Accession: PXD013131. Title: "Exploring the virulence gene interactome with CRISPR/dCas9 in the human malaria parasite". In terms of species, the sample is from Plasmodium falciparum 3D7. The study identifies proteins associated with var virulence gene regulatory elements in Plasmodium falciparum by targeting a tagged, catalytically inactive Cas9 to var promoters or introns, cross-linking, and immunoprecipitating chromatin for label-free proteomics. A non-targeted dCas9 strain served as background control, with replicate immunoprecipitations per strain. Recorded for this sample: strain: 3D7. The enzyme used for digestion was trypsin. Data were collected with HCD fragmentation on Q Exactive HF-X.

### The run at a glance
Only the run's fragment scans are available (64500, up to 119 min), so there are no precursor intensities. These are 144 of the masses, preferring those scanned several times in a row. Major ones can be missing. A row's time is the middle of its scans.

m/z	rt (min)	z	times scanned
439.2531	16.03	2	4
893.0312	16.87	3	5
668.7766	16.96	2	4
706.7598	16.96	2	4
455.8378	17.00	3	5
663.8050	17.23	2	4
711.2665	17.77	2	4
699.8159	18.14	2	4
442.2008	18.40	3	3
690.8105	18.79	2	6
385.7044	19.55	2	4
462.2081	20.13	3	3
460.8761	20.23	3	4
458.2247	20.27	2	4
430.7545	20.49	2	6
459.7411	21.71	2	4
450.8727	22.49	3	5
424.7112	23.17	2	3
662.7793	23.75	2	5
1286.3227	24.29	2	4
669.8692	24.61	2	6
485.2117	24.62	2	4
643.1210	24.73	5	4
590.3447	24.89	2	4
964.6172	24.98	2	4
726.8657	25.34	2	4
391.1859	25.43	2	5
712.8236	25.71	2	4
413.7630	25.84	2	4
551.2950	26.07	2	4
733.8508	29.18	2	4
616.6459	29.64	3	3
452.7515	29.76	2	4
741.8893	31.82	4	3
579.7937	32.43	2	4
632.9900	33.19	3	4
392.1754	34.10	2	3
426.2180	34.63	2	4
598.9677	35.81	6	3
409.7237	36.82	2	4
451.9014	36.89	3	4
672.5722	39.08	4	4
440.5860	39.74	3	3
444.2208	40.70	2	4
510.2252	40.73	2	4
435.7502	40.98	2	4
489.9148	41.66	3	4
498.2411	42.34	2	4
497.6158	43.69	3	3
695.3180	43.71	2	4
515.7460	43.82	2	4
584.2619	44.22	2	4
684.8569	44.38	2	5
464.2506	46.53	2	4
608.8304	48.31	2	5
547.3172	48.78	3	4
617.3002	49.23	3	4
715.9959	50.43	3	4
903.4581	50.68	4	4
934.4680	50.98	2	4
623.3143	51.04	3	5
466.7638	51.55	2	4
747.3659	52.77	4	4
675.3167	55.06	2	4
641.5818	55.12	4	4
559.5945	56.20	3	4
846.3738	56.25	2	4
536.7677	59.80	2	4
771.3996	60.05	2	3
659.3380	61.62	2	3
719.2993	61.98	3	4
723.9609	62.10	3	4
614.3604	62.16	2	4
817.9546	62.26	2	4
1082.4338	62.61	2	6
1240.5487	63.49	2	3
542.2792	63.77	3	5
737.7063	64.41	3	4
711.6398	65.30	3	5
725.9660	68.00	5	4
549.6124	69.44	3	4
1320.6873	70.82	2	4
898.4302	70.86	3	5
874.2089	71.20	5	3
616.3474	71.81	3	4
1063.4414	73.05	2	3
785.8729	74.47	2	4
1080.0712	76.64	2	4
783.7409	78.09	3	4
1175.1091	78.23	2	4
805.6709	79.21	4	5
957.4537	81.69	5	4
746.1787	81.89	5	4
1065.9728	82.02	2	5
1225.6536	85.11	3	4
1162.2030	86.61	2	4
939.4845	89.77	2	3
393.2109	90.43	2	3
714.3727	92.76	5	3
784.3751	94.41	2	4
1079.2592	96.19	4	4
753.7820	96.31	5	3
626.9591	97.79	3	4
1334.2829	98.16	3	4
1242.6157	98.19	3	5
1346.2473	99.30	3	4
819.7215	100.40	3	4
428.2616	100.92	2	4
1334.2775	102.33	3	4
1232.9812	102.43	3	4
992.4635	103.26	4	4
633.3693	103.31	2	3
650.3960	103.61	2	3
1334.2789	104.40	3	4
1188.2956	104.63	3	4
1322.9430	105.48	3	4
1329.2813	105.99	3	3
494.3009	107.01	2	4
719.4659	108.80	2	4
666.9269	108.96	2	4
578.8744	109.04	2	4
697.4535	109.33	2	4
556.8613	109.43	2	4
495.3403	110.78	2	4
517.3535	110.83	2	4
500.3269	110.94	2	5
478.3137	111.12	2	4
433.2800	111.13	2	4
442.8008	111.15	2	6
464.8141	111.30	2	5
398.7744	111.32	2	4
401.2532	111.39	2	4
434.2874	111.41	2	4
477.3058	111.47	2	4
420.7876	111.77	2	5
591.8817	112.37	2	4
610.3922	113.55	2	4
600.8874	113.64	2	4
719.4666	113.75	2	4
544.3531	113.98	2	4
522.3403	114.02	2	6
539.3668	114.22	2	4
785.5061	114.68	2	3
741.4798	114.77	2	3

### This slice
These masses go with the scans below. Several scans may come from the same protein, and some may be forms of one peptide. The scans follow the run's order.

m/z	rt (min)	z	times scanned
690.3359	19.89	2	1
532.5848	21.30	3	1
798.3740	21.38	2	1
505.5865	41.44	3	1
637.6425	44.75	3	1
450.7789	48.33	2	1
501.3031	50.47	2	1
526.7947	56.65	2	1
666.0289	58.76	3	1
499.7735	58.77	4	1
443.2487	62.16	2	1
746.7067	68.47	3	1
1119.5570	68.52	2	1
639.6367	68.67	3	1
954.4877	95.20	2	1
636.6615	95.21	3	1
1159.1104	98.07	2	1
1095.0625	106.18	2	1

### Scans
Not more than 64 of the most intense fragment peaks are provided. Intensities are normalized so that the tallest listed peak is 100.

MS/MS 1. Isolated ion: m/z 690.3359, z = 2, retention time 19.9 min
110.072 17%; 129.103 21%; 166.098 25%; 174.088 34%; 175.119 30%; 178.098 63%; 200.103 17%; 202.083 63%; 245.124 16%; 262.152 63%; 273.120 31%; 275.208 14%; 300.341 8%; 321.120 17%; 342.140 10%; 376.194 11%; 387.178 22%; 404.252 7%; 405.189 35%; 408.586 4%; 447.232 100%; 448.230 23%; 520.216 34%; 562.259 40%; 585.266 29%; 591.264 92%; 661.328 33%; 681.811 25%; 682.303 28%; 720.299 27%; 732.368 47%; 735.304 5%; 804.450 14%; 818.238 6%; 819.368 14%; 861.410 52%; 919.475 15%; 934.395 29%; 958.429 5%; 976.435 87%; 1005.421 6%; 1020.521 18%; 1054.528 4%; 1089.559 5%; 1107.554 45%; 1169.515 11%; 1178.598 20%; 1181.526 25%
Labelled peaks: y2 (275.208), y3 (404.252), y7 (804.450), y8 (919.475), y9 (1020.521), y10 (1107.554), y11 (1178.598), b2 (202.083), b3 (273.120), b10 (976.435), y1-H2O (129.103), b4-H2O (342.140), a2 (174.088), a3 (245.124)
Best hit: NSASTDADITEKK [0.99]
Source protein: 60S ribosomal protein L3 (PF3D7_1027800, Q8IJC6)

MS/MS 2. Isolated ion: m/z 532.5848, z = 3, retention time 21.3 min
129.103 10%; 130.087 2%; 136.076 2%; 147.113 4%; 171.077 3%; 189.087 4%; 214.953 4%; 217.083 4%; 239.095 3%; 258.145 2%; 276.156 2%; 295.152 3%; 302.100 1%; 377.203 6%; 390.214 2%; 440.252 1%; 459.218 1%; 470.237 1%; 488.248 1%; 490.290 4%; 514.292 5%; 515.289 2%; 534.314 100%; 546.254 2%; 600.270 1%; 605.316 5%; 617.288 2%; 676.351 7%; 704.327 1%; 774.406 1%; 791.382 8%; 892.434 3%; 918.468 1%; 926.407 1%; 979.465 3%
Labelled peaks: y1 (147.113), y2 (276.156), y3 (377.203), y4 (490.290), y5 (605.316), y6 (676.351), y7 (791.382), y8 (892.434), y9 (979.465), b2 (217.083), b4 (459.218), b5 (546.254), b6 (617.288), b7 (704.327), y1-H2O (129.103), y1-NH3 (130.087), y2-H2O (258.145), b6-NH3 (600.270), a2 (189.087), int(DAD) (302.100)
Best hit: TDKNSASTDADITEK [0.99]
Source protein: 60S ribosomal protein L3 (PF3D7_1027800, Q8IJC6)

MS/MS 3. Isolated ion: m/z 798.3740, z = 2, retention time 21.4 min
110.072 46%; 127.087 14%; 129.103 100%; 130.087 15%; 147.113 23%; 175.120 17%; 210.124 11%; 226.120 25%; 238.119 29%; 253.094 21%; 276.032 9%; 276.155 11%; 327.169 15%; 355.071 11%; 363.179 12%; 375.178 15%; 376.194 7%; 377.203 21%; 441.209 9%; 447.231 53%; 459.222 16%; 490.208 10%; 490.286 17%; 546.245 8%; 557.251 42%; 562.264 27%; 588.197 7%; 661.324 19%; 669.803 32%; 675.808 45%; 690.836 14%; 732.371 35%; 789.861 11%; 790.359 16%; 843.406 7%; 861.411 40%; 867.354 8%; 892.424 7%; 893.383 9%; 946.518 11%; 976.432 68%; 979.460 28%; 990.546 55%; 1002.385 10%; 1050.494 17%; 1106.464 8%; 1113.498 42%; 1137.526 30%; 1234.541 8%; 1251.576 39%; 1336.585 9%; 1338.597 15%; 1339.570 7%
The same neutral mass as scan 2, at another charge and at about the same time. Recurring here: that scan's b4, b5, y1, y2, y3, y4, y8 and y9.
Labelled peaks: y1 (147.113), y2 (276.155), y3 (377.203), y4 (490.286), y8 (892.424), y9 (979.460), y10 (1050.494), y11 (1137.526), y12 (1251.576), b4 (459.222), b5 (546.245), b11 (1106.464), y1-H2O (129.103), y1-NH3 (130.087), y12-NH3 (1234.541), b3-H2O (327.169), b4-H2O (441.209), parent-NH3++ (789.861), parent-NH3++ isotope (790.359)
Best hit: TDKNSASTDADITEK [0.99]
Source protein: 60S ribosomal protein L3 (PF3D7_1027800, Q8IJC6)

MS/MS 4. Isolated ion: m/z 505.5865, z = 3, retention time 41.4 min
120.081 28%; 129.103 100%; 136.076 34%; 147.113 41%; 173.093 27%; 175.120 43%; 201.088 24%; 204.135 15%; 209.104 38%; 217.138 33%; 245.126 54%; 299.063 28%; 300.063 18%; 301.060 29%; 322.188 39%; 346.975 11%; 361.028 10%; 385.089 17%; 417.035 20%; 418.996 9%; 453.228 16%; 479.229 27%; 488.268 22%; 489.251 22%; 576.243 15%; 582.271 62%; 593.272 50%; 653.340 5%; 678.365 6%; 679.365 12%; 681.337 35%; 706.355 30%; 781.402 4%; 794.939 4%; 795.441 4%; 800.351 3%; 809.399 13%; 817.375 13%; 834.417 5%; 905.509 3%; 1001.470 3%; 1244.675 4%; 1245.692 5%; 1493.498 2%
Labelled peaks: y1 (147.113), y5 (479.229), y6 (593.272), y7 (706.355), y8 (834.417), b2 (209.104), b3 (322.188), b4 (453.228), b5 (582.271), b6 (681.337), b7 (809.399), y1-H2O (129.103), y6-NH3 (576.243), a7 (781.402)
Best hit: AHIMEVQINGGSMK [0.99]
Source protein: 60S ribosomal protein L3 (PF3D7_1027800, Q8IJC6)

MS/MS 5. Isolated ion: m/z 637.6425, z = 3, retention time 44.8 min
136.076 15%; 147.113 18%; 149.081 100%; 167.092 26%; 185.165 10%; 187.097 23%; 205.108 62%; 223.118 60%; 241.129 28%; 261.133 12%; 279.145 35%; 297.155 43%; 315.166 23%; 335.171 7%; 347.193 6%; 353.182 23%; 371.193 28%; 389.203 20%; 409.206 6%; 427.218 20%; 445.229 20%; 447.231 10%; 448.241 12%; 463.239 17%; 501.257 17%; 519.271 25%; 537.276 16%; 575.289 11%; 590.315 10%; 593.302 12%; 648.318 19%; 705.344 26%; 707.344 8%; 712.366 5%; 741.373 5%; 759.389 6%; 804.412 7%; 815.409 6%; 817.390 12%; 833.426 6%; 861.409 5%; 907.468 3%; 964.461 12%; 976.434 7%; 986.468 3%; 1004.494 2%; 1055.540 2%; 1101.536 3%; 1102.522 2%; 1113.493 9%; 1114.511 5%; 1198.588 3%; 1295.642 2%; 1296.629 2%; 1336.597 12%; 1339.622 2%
Labelled peaks: y1 (147.113), y7 (817.390), y7++ (409.206), y8 (964.461), y9 (1101.536), y10 (1198.588), y11 (1295.642), y11++ (648.318), y12++ (712.366), b12++ (707.344), Y immonium (136.076)
Best hit: DDKEKPPHFTAFMGYK [0.90]
Source protein: 60S ribosomal protein L3 (PF3D7_1027800, Q8IJC6)

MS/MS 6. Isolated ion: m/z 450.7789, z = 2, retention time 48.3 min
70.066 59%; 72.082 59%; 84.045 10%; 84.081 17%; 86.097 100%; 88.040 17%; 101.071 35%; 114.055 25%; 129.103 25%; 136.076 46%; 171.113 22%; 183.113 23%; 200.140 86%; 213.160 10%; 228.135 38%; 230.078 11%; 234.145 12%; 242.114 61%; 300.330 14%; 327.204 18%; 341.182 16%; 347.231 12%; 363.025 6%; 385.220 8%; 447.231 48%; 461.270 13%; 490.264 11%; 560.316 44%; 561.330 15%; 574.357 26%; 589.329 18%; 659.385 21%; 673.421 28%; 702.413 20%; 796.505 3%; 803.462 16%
Labelled peaks: y2 (234.145), y3 (347.231), y4 (461.270), y5 (574.357), y6 (673.421), b2 (228.135), b3 (327.204), y1-H2O (129.103), a2 (200.140), V immonium (72.082), K-NH3 immonium (84.081), L/I immonium (86.097)
Best hit: NLVINLSK [0.98]
Source protein: Heat shock protein 101 (PF3D7_1116800, Q8IIJ8)

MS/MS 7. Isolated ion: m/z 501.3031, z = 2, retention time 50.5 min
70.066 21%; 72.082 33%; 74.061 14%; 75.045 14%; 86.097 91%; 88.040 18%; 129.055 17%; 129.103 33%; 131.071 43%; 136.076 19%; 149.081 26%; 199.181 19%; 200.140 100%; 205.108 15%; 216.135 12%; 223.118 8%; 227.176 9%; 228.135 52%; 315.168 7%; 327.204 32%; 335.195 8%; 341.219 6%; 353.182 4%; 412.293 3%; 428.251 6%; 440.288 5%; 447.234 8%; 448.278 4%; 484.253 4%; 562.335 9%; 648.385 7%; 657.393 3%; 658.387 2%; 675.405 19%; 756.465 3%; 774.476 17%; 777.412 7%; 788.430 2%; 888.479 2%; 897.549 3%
Relative to scan 6, this peptide measures about 101.05 Da heavier. The peaks in common include that scan's b2 and b3. Shifted by that mass: that scan's y2 to 335.195 (y3 here), y3 to 448.278 (y4 here), y5 to 675.405 (y6 here), y6 to 774.476 (y7 here).
Labelled peaks: y3 (335.195), y4 (448.278), y6 (675.405), y7 (774.476), b2 (228.135), b3 (327.204), b4 (440.288), y6-H2O (657.393), y7-H2O (756.465), a2 (200.140), a4 (412.293), int(SK) (216.135), int(NLS) (315.168), int(INL) (341.219), int(INLS) (428.251), V immonium (72.082), T immonium (74.061), L/I immonium (86.097)
Best hit: NLVINLSKT [0.99]
Source protein: Heat shock protein 101 (PF3D7_1116800, Q8IIJ8)

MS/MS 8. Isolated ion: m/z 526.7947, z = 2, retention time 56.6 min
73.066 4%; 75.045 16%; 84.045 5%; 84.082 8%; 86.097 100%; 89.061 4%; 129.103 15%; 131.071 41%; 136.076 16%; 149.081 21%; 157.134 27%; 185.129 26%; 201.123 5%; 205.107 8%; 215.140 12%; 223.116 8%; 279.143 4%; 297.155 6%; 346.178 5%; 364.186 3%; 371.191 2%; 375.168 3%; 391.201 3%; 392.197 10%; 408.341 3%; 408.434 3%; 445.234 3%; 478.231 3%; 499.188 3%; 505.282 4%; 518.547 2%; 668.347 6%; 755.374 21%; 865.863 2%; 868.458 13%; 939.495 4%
Labelled peaks: y3 (392.197), y4 (505.282), y5 (668.347), y6 (755.374), y7 (868.458), y8 (939.495), b2 (185.129), y1-H2O (129.103), y3-NH3 (375.168), a2 (157.134), int(IS) (201.123), int(ISY-H2O) (346.178), int(ISY) (364.186), int(YIN) (391.201), int(SYIN) (478.231), K-NH3 immonium (84.082), L/I immonium (86.097), Y immonium (136.076)
Best hit: LAISYINMK [0.99]
Source protein: Hsp70-Hsp90 organising protein (HOP, Q8ILC1)

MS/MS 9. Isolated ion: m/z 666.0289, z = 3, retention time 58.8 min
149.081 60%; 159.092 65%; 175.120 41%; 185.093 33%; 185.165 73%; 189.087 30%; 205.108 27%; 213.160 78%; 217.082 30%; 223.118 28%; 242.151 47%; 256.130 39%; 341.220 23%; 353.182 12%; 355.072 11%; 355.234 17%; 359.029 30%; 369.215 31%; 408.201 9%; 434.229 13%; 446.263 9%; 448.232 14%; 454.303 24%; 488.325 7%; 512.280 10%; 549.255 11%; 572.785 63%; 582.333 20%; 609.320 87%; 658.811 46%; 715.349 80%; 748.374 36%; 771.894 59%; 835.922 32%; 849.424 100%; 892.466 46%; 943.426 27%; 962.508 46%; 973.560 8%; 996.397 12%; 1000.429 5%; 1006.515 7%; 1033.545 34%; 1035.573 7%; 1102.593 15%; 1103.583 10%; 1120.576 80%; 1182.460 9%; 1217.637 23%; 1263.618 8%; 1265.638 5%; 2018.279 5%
Labelled peaks: y1 (175.120), y9++ (572.785), y11++ (658.811), y12++ (715.349), y13++ (771.894), y14++ (835.922), y15++ (892.466), b2 (213.160), b4 (454.303), a2 (185.165), int(LLQ) (355.234)
Best hit: VLLQILGDGYINDNHRR [0.99]
Source protein: Heat shock protein 101 (PF3D7_1116800, Q8IIJ8)
Likely also present: IPSALTNSVSWR, charge 2, m/z 665.86; its peaks: b4 (369.215), y3 (448.232), y6 (748.374), y7 (849.424), y8 (962.508), y9 (1033.545), y10 (1120.576), y11 (1217.637)

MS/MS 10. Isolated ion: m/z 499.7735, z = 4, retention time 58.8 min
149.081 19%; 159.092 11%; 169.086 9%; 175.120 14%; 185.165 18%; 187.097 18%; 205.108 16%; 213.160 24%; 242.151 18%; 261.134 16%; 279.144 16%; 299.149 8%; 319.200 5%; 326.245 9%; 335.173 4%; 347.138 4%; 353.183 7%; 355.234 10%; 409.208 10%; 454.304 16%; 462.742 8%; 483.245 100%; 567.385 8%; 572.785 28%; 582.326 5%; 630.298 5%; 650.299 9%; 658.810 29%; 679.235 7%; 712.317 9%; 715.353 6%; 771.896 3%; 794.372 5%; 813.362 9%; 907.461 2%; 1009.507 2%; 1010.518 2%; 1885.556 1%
The same neutral mass as scan 9, in a different charge state and at about the same time. The peaks in common include scan 9's b2, b4, y1, y9++, y11++, y12++ and y13++.
Labelled peaks: y1 (175.120), y4 (582.326), y7++ (462.742), y9++ (572.785), y10++ (630.298), y11++ (658.810), y12++ (715.353), y13++ (771.896), b2 (213.160), b3 (326.245), b4 (454.304), b5 (567.385), y6-NH3 (794.372), y7-NH3 (907.461), y11-NH3++ (650.299), a2 (185.165), int(LLQ) (355.234)
Best hit: VLLQILGDGYINDNHRR [0.99]
Source protein: Heat shock protein 101 (PF3D7_1116800, Q8IIJ8)

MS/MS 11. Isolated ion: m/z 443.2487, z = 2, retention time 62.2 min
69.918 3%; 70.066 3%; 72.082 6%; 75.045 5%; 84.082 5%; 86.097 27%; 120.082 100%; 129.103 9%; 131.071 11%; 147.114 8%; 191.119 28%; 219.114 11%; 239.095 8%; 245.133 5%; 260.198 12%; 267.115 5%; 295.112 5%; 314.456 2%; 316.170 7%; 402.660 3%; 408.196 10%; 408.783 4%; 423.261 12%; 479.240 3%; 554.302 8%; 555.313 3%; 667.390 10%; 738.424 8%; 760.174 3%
Labelled peaks: y1 (147.114), y2 (260.198), y3 (423.261), y4 (554.302), y5 (667.390), y6 (738.424), b2 (219.114), y1-H2O (129.103), a2 (191.119), int(IM) (245.133), int(MY-CO) (267.115), int(MY) (295.112), int(AIM) (316.170), int(IMY) (408.196), K-NH3 immonium (84.082), L/I immonium (86.097), F immonium (120.082)
Best hit: FAIMYLK [0.99]
Source protein: Heat shock protein 101 (PF3D7_1116800, Q8IIJ8)

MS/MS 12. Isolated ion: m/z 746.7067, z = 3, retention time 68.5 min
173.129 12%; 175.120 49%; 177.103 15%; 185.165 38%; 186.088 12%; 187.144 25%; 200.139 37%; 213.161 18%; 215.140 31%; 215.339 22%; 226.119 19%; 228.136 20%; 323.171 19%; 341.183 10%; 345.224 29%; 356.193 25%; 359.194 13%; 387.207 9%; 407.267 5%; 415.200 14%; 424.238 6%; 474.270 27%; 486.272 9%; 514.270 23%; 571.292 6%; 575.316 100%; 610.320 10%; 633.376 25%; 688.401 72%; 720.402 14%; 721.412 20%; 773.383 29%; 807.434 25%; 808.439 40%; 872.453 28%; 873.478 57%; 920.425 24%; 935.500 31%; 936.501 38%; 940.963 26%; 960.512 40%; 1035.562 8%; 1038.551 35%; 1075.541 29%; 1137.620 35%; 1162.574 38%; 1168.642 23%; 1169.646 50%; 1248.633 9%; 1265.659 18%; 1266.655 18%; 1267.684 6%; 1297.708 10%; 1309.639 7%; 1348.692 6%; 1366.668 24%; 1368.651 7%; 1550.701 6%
Labelled peaks: y1 (175.120), y3 (345.224), y4 (474.270), y5 (575.316), y6 (688.401), y8 (873.478), y9 (960.512), y10 (1075.541), y11 (1162.574), y12 (1309.639), y13 (1366.668), b2 (215.140), b4 (359.194), b7 (610.320), b8 (773.383), b9 (872.453), b16 (1550.701), b4-H2O (341.183), a2 (187.144), int(GQ) (186.088), int(PPGY) (415.200), int(PPGYV) (514.270), int(PPGYVG) (571.292)
Best hit: ITGSPPGYVGFSDSGQLTEAVR [0.99]
Source protein: Heat shock protein 101 (PF3D7_1116800, Q8IIJ8)
Likely also present: NLQVDTSSIQFIK, charge 2, m/z 746.90; its peaks: b2 (228.136), b3 (356.193), y3 (407.267), y9 (1038.551), y10 (1137.620)

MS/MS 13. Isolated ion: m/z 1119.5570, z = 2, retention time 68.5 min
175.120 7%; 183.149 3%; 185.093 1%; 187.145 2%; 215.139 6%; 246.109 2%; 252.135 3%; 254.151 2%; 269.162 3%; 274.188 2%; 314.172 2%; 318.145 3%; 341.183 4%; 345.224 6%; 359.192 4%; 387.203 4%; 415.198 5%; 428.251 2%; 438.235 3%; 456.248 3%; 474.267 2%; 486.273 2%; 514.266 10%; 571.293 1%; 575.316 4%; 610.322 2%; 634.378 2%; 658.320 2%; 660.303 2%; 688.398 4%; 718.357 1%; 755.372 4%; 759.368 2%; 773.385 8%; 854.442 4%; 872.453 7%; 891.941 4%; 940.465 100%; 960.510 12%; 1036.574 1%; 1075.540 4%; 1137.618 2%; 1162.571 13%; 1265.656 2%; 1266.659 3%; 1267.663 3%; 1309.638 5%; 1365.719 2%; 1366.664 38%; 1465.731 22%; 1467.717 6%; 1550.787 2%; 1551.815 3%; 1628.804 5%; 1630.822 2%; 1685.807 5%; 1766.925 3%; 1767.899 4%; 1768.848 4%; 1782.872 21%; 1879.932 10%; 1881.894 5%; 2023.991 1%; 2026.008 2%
Same neutral mass as scan 12, at another charge and at about the same time. Shared peaks include that scan's y4, y5, y6, y9, y10, y11, y12 and y13.
Labelled peaks: y1 (175.120), y2 (274.188), y3 (345.224), y4 (474.267), y5 (575.316), y6 (688.398), y9 (960.510), y10 (1075.540), y11 (1162.571), y12 (1309.638), y13 (1366.664), y14 (1465.731), y15 (1628.804), y16 (1685.807), y17 (1782.872), y17++ (891.941), y18 (1879.932), y18++ (940.465), y20 (2023.991), b2 (215.139), b4 (359.192), b5 (456.248), b7 (610.322), b8 (773.385), b9 (872.453), b3-H2O (254.151), b4-H2O (341.183), b5-H2O (438.235), b8-H2O (755.372), b9-H2O (854.442), a2 (187.145), a5 (428.251), int(SP) (185.093), int(TGS) (246.109), int(PPG) (252.135), int(PGY) (318.145), int(PPGY) (415.198), int(PPGYV) (514.266), int(PPGYVG) (571.293)
Best hit: ITGSPPGYVGFSDSGQLTEAVR [0.99]
Source protein: Heat shock protein 101 (PF3D7_1116800, Q8IIJ8)

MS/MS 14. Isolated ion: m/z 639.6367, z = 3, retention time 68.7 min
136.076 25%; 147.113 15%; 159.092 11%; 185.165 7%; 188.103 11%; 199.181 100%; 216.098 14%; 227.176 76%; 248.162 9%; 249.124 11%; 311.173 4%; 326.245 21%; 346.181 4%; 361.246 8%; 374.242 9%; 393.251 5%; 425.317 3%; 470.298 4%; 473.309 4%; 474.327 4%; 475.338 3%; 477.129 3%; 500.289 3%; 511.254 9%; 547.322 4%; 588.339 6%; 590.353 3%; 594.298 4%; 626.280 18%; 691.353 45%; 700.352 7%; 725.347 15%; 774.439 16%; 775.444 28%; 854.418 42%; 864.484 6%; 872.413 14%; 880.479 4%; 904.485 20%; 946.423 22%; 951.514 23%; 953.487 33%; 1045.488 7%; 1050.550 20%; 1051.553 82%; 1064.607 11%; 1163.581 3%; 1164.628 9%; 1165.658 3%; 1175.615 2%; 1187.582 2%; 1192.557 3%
Labelled peaks: y1 (147.113), y4 (511.254), y5 (626.280), y6 (725.347), y7 (872.413), b4 (470.298), b6 (700.352), b8 (946.423), b9 (1045.488), b10 (1192.557), int(DDMD) (477.129), Y immonium (136.076)
Best hit: KELVDDMDVFVDYNSK [0.99]
Source protein: Heat shock protein 101 (PF3D7_1116800, Q8IIJ8)
Likely also present: IIFEANDILTK, charge 2, m/z 638.86; its peaks: b2 (227.176), y2 (248.162), y3 (361.246), b3 (374.242), y4 (474.327), y7 (774.439), y9 (1050.550)

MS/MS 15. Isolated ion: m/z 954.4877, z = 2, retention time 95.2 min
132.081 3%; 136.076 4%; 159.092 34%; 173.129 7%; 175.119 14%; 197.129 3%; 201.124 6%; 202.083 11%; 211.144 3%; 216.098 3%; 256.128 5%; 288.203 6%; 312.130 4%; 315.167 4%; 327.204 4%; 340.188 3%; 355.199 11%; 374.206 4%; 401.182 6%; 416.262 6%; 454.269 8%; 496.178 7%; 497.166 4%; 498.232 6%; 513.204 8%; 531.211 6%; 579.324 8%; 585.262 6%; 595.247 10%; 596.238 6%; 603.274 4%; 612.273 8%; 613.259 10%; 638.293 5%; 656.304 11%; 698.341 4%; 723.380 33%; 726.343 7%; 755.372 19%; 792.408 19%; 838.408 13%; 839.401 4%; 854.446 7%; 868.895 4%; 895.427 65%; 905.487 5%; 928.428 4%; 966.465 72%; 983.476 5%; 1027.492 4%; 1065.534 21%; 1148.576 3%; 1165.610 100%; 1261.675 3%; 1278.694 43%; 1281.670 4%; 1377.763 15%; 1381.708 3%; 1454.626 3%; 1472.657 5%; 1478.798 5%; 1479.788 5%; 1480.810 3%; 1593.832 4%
Labelled peaks: y1 (175.119), y6 (792.408), y7 (905.487), y9 (1165.610), y10 (1278.694), y11 (1377.763), y12 (1478.798), b2 (202.083), b5 (531.211), y9-NH3 (1148.576), y10-NH3 (1261.675), b5-H2O (513.204), b6-H2O (612.273), b6-NH3 (613.259), b7-NH3 (726.343), int(NTV) (315.167), int(LPY) (374.206), Y immonium (136.076)
Best hit: NSNNTVLPYLPMLFER [0.99]
Source protein: 60S acidic ribosomal protein P1, putative (PF3D7_1103100, Q8IIX0)

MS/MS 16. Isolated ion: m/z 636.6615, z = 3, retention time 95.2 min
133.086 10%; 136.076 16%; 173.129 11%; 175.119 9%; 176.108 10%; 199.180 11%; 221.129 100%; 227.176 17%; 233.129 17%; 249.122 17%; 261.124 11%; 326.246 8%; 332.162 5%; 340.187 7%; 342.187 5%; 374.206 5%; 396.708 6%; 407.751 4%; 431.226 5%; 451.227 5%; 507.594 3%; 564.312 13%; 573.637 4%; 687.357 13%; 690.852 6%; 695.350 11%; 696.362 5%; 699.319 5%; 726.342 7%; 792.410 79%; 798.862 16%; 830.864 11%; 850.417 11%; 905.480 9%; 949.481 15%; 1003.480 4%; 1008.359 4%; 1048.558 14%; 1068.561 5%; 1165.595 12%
Same neutral mass as scan 15, at another charge and at about the same time. Recurring here: scan 15's y1, y6, y7 and y9.
Labelled peaks: y1 (175.119), y3 (451.227), y4 (564.312), y5 (695.350), y6 (792.410), y6++ (396.708), y7 (905.480), y8 (1068.561), y9 (1165.595), b9 (1003.480), b7-NH3 (726.342), int(LPY) (374.206), Y immonium (136.076)
Best hit: NSNNTVLPYLPMLFER [0.99]
Source protein: 60S acidic ribosomal protein P1, putative (PF3D7_1103100, Q8IIX0)

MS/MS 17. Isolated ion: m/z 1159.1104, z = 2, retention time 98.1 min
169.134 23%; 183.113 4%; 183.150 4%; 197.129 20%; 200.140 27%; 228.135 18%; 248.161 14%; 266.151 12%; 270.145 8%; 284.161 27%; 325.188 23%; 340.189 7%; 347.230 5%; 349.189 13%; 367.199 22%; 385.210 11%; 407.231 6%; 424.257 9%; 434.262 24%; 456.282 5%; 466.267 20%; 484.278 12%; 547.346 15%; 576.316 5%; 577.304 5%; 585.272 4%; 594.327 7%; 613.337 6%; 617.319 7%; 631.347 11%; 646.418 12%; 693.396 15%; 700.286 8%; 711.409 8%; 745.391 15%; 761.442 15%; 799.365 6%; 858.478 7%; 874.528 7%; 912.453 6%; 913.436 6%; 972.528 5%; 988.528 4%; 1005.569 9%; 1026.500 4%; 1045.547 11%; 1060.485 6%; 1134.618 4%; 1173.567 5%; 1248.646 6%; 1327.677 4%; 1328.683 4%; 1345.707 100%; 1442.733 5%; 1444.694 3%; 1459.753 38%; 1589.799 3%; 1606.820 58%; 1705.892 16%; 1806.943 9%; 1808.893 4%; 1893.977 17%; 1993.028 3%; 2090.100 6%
Labelled peaks: y2 (248.161), y3 (347.230), y4 (434.262), y5 (547.346), y6 (646.418), y7 (761.442), y8 (874.528), y9 (1005.569), y10 (1134.618), y11 (1248.646), y12 (1345.707), y13 (1459.753), y14 (1606.820), y15 (1705.892), y16 (1806.943), y17 (1893.977), y18 (1993.028), y19 (2090.100), y19++ (1045.547), b2 (228.135), b3 (325.188), b4 (424.257), b7 (711.409), b8 (858.478), b9 (972.528), y12-NH3 (1328.683), y13-NH3 (1442.733), y14-NH3 (1589.799), b4-NH3 (407.231), b6-H2O (594.327), b7-H2O (693.396), a2 (200.140), int(PV-CO) (169.134), int(PV) (197.129), int(PVS-H2O) (266.151), int(PVS) (284.161), int(PVST) (385.210), int(PVSTV) (484.278), int(PNEMI) (585.272), int(PVSTVF) (631.347)
Best hit: NLPVSTVFNPNEMIDVISVTK [0.99]
Source protein: 60S ribosomal protein L3 (PF3D7_1027800, Q8IJC6)

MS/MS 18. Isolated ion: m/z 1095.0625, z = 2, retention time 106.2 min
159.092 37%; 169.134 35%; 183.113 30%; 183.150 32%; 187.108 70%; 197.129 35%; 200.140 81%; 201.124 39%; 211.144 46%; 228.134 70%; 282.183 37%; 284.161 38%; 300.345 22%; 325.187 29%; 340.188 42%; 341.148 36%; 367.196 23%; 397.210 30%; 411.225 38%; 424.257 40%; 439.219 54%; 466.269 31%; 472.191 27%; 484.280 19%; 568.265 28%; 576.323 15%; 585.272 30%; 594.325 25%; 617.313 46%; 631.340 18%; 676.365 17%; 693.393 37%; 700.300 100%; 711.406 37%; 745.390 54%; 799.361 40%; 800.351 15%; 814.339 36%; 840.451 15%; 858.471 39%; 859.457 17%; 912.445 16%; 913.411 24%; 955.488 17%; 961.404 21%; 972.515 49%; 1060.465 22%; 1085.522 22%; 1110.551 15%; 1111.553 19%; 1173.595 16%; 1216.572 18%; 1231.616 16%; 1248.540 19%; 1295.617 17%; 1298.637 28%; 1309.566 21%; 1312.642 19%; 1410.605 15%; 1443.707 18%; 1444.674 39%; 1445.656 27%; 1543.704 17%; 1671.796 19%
Against scan 17, this peptide measures about 128.10 Da lighter. Recurring here: scan 17's b2, b3, b4, b7, b8 and b9.
Labelled peaks: b2 (228.134), b3 (325.187), b4 (424.257), b7 (711.406), b8 (858.471), b9 (972.515), b12 (1312.642), b13 (1443.707), b15 (1671.796), y2-H2O (201.124), y8-H2O (859.457), b6-H2O (594.325), b7-H2O (693.393), b8-H2O (840.451), b9-NH3 (955.488), b12-NH3 (1295.617), a2 (200.140), int(PVS) (284.161), int(PNE) (341.148), int(PVSTV) (484.280), int(PNEMI) (585.272), int(PNEMID) (700.300)
Best hit: NLPVSTVFNPNEMIDVISVT [0.90]
Source protein: 60S ribosomal protein L3 (PF3D7_1027800, Q8IJC6)

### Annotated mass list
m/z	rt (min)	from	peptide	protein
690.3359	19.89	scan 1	NSASTDADITEKK	60S ribosomal protein L3 (Q8IJC6)
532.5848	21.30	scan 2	TDKNSASTDADITEK	60S ribosomal protein L3 (Q8IJC6)
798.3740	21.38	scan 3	TDKNSASTDADITEK	60S ribosomal protein L3 (Q8IJC6)
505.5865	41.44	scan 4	AHIMEVQINGGSMK	60S ribosomal protein L3 (Q8IJC6)
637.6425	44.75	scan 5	DDKEKPPHFTAFMGYK	60S ribosomal protein L3 (Q8IJC6)
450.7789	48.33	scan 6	NLVINLSK	Heat shock protein 101 (Q8IIJ8)
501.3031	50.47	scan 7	NLVINLSKT	Heat shock protein 101 (Q8IIJ8)
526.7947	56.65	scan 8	LAISYINMK	HOP
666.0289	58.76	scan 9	VLLQILGDGYINDNHRR	Heat shock protein 101 (Q8IIJ8)
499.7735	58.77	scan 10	VLLQILGDGYINDNHRR	Heat shock protein 101 (Q8IIJ8)
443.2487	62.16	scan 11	FAIMYLK	Heat shock protein 101 (Q8IIJ8)
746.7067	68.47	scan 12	ITGSPPGYVGFSDSGQLTEAVR	Heat shock protein 101 (Q8IIJ8)
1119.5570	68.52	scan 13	ITGSPPGYVGFSDSGQLTEAVR	Heat shock protein 101 (Q8IIJ8)
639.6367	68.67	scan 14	KELVDDMDVFVDYNSK	Heat shock protein 101 (Q8IIJ8)
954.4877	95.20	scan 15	NSNNTVLPYLPMLFER	60S acidic ribosomal protein P1, putative (Q8IIX0)
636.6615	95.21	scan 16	NSNNTVLPYLPMLFER	60S acidic ribosomal protein P1, putative (Q8IIX0)
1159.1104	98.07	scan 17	NLPVSTVFNPNEMIDVISVTK	60S ribosomal protein L3 (Q8IJC6)
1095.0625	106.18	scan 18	NLPVSTVFNPNEMIDVISVT	60S ribosomal protein L3 (Q8IJC6)

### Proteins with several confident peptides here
- Scans 1, 2, 3, 4, 5, 17 and 18: 6 peptides of 60S ribosomal protein L3 (PF3D7_1027800, Q8IJC6). These scans cover residues 35-50, 173-186, 199-219 and 286-301 of its 386 residues.
- Scans 6, 7, 9, 10, 11, 12, 13 and 14: 6 peptides of Heat shock protein 101 (PF3D7_1116800, Q8IIJ8). These scans cover residues 679-700, 722-738, 873-895 and 898-906 of its 906 residues.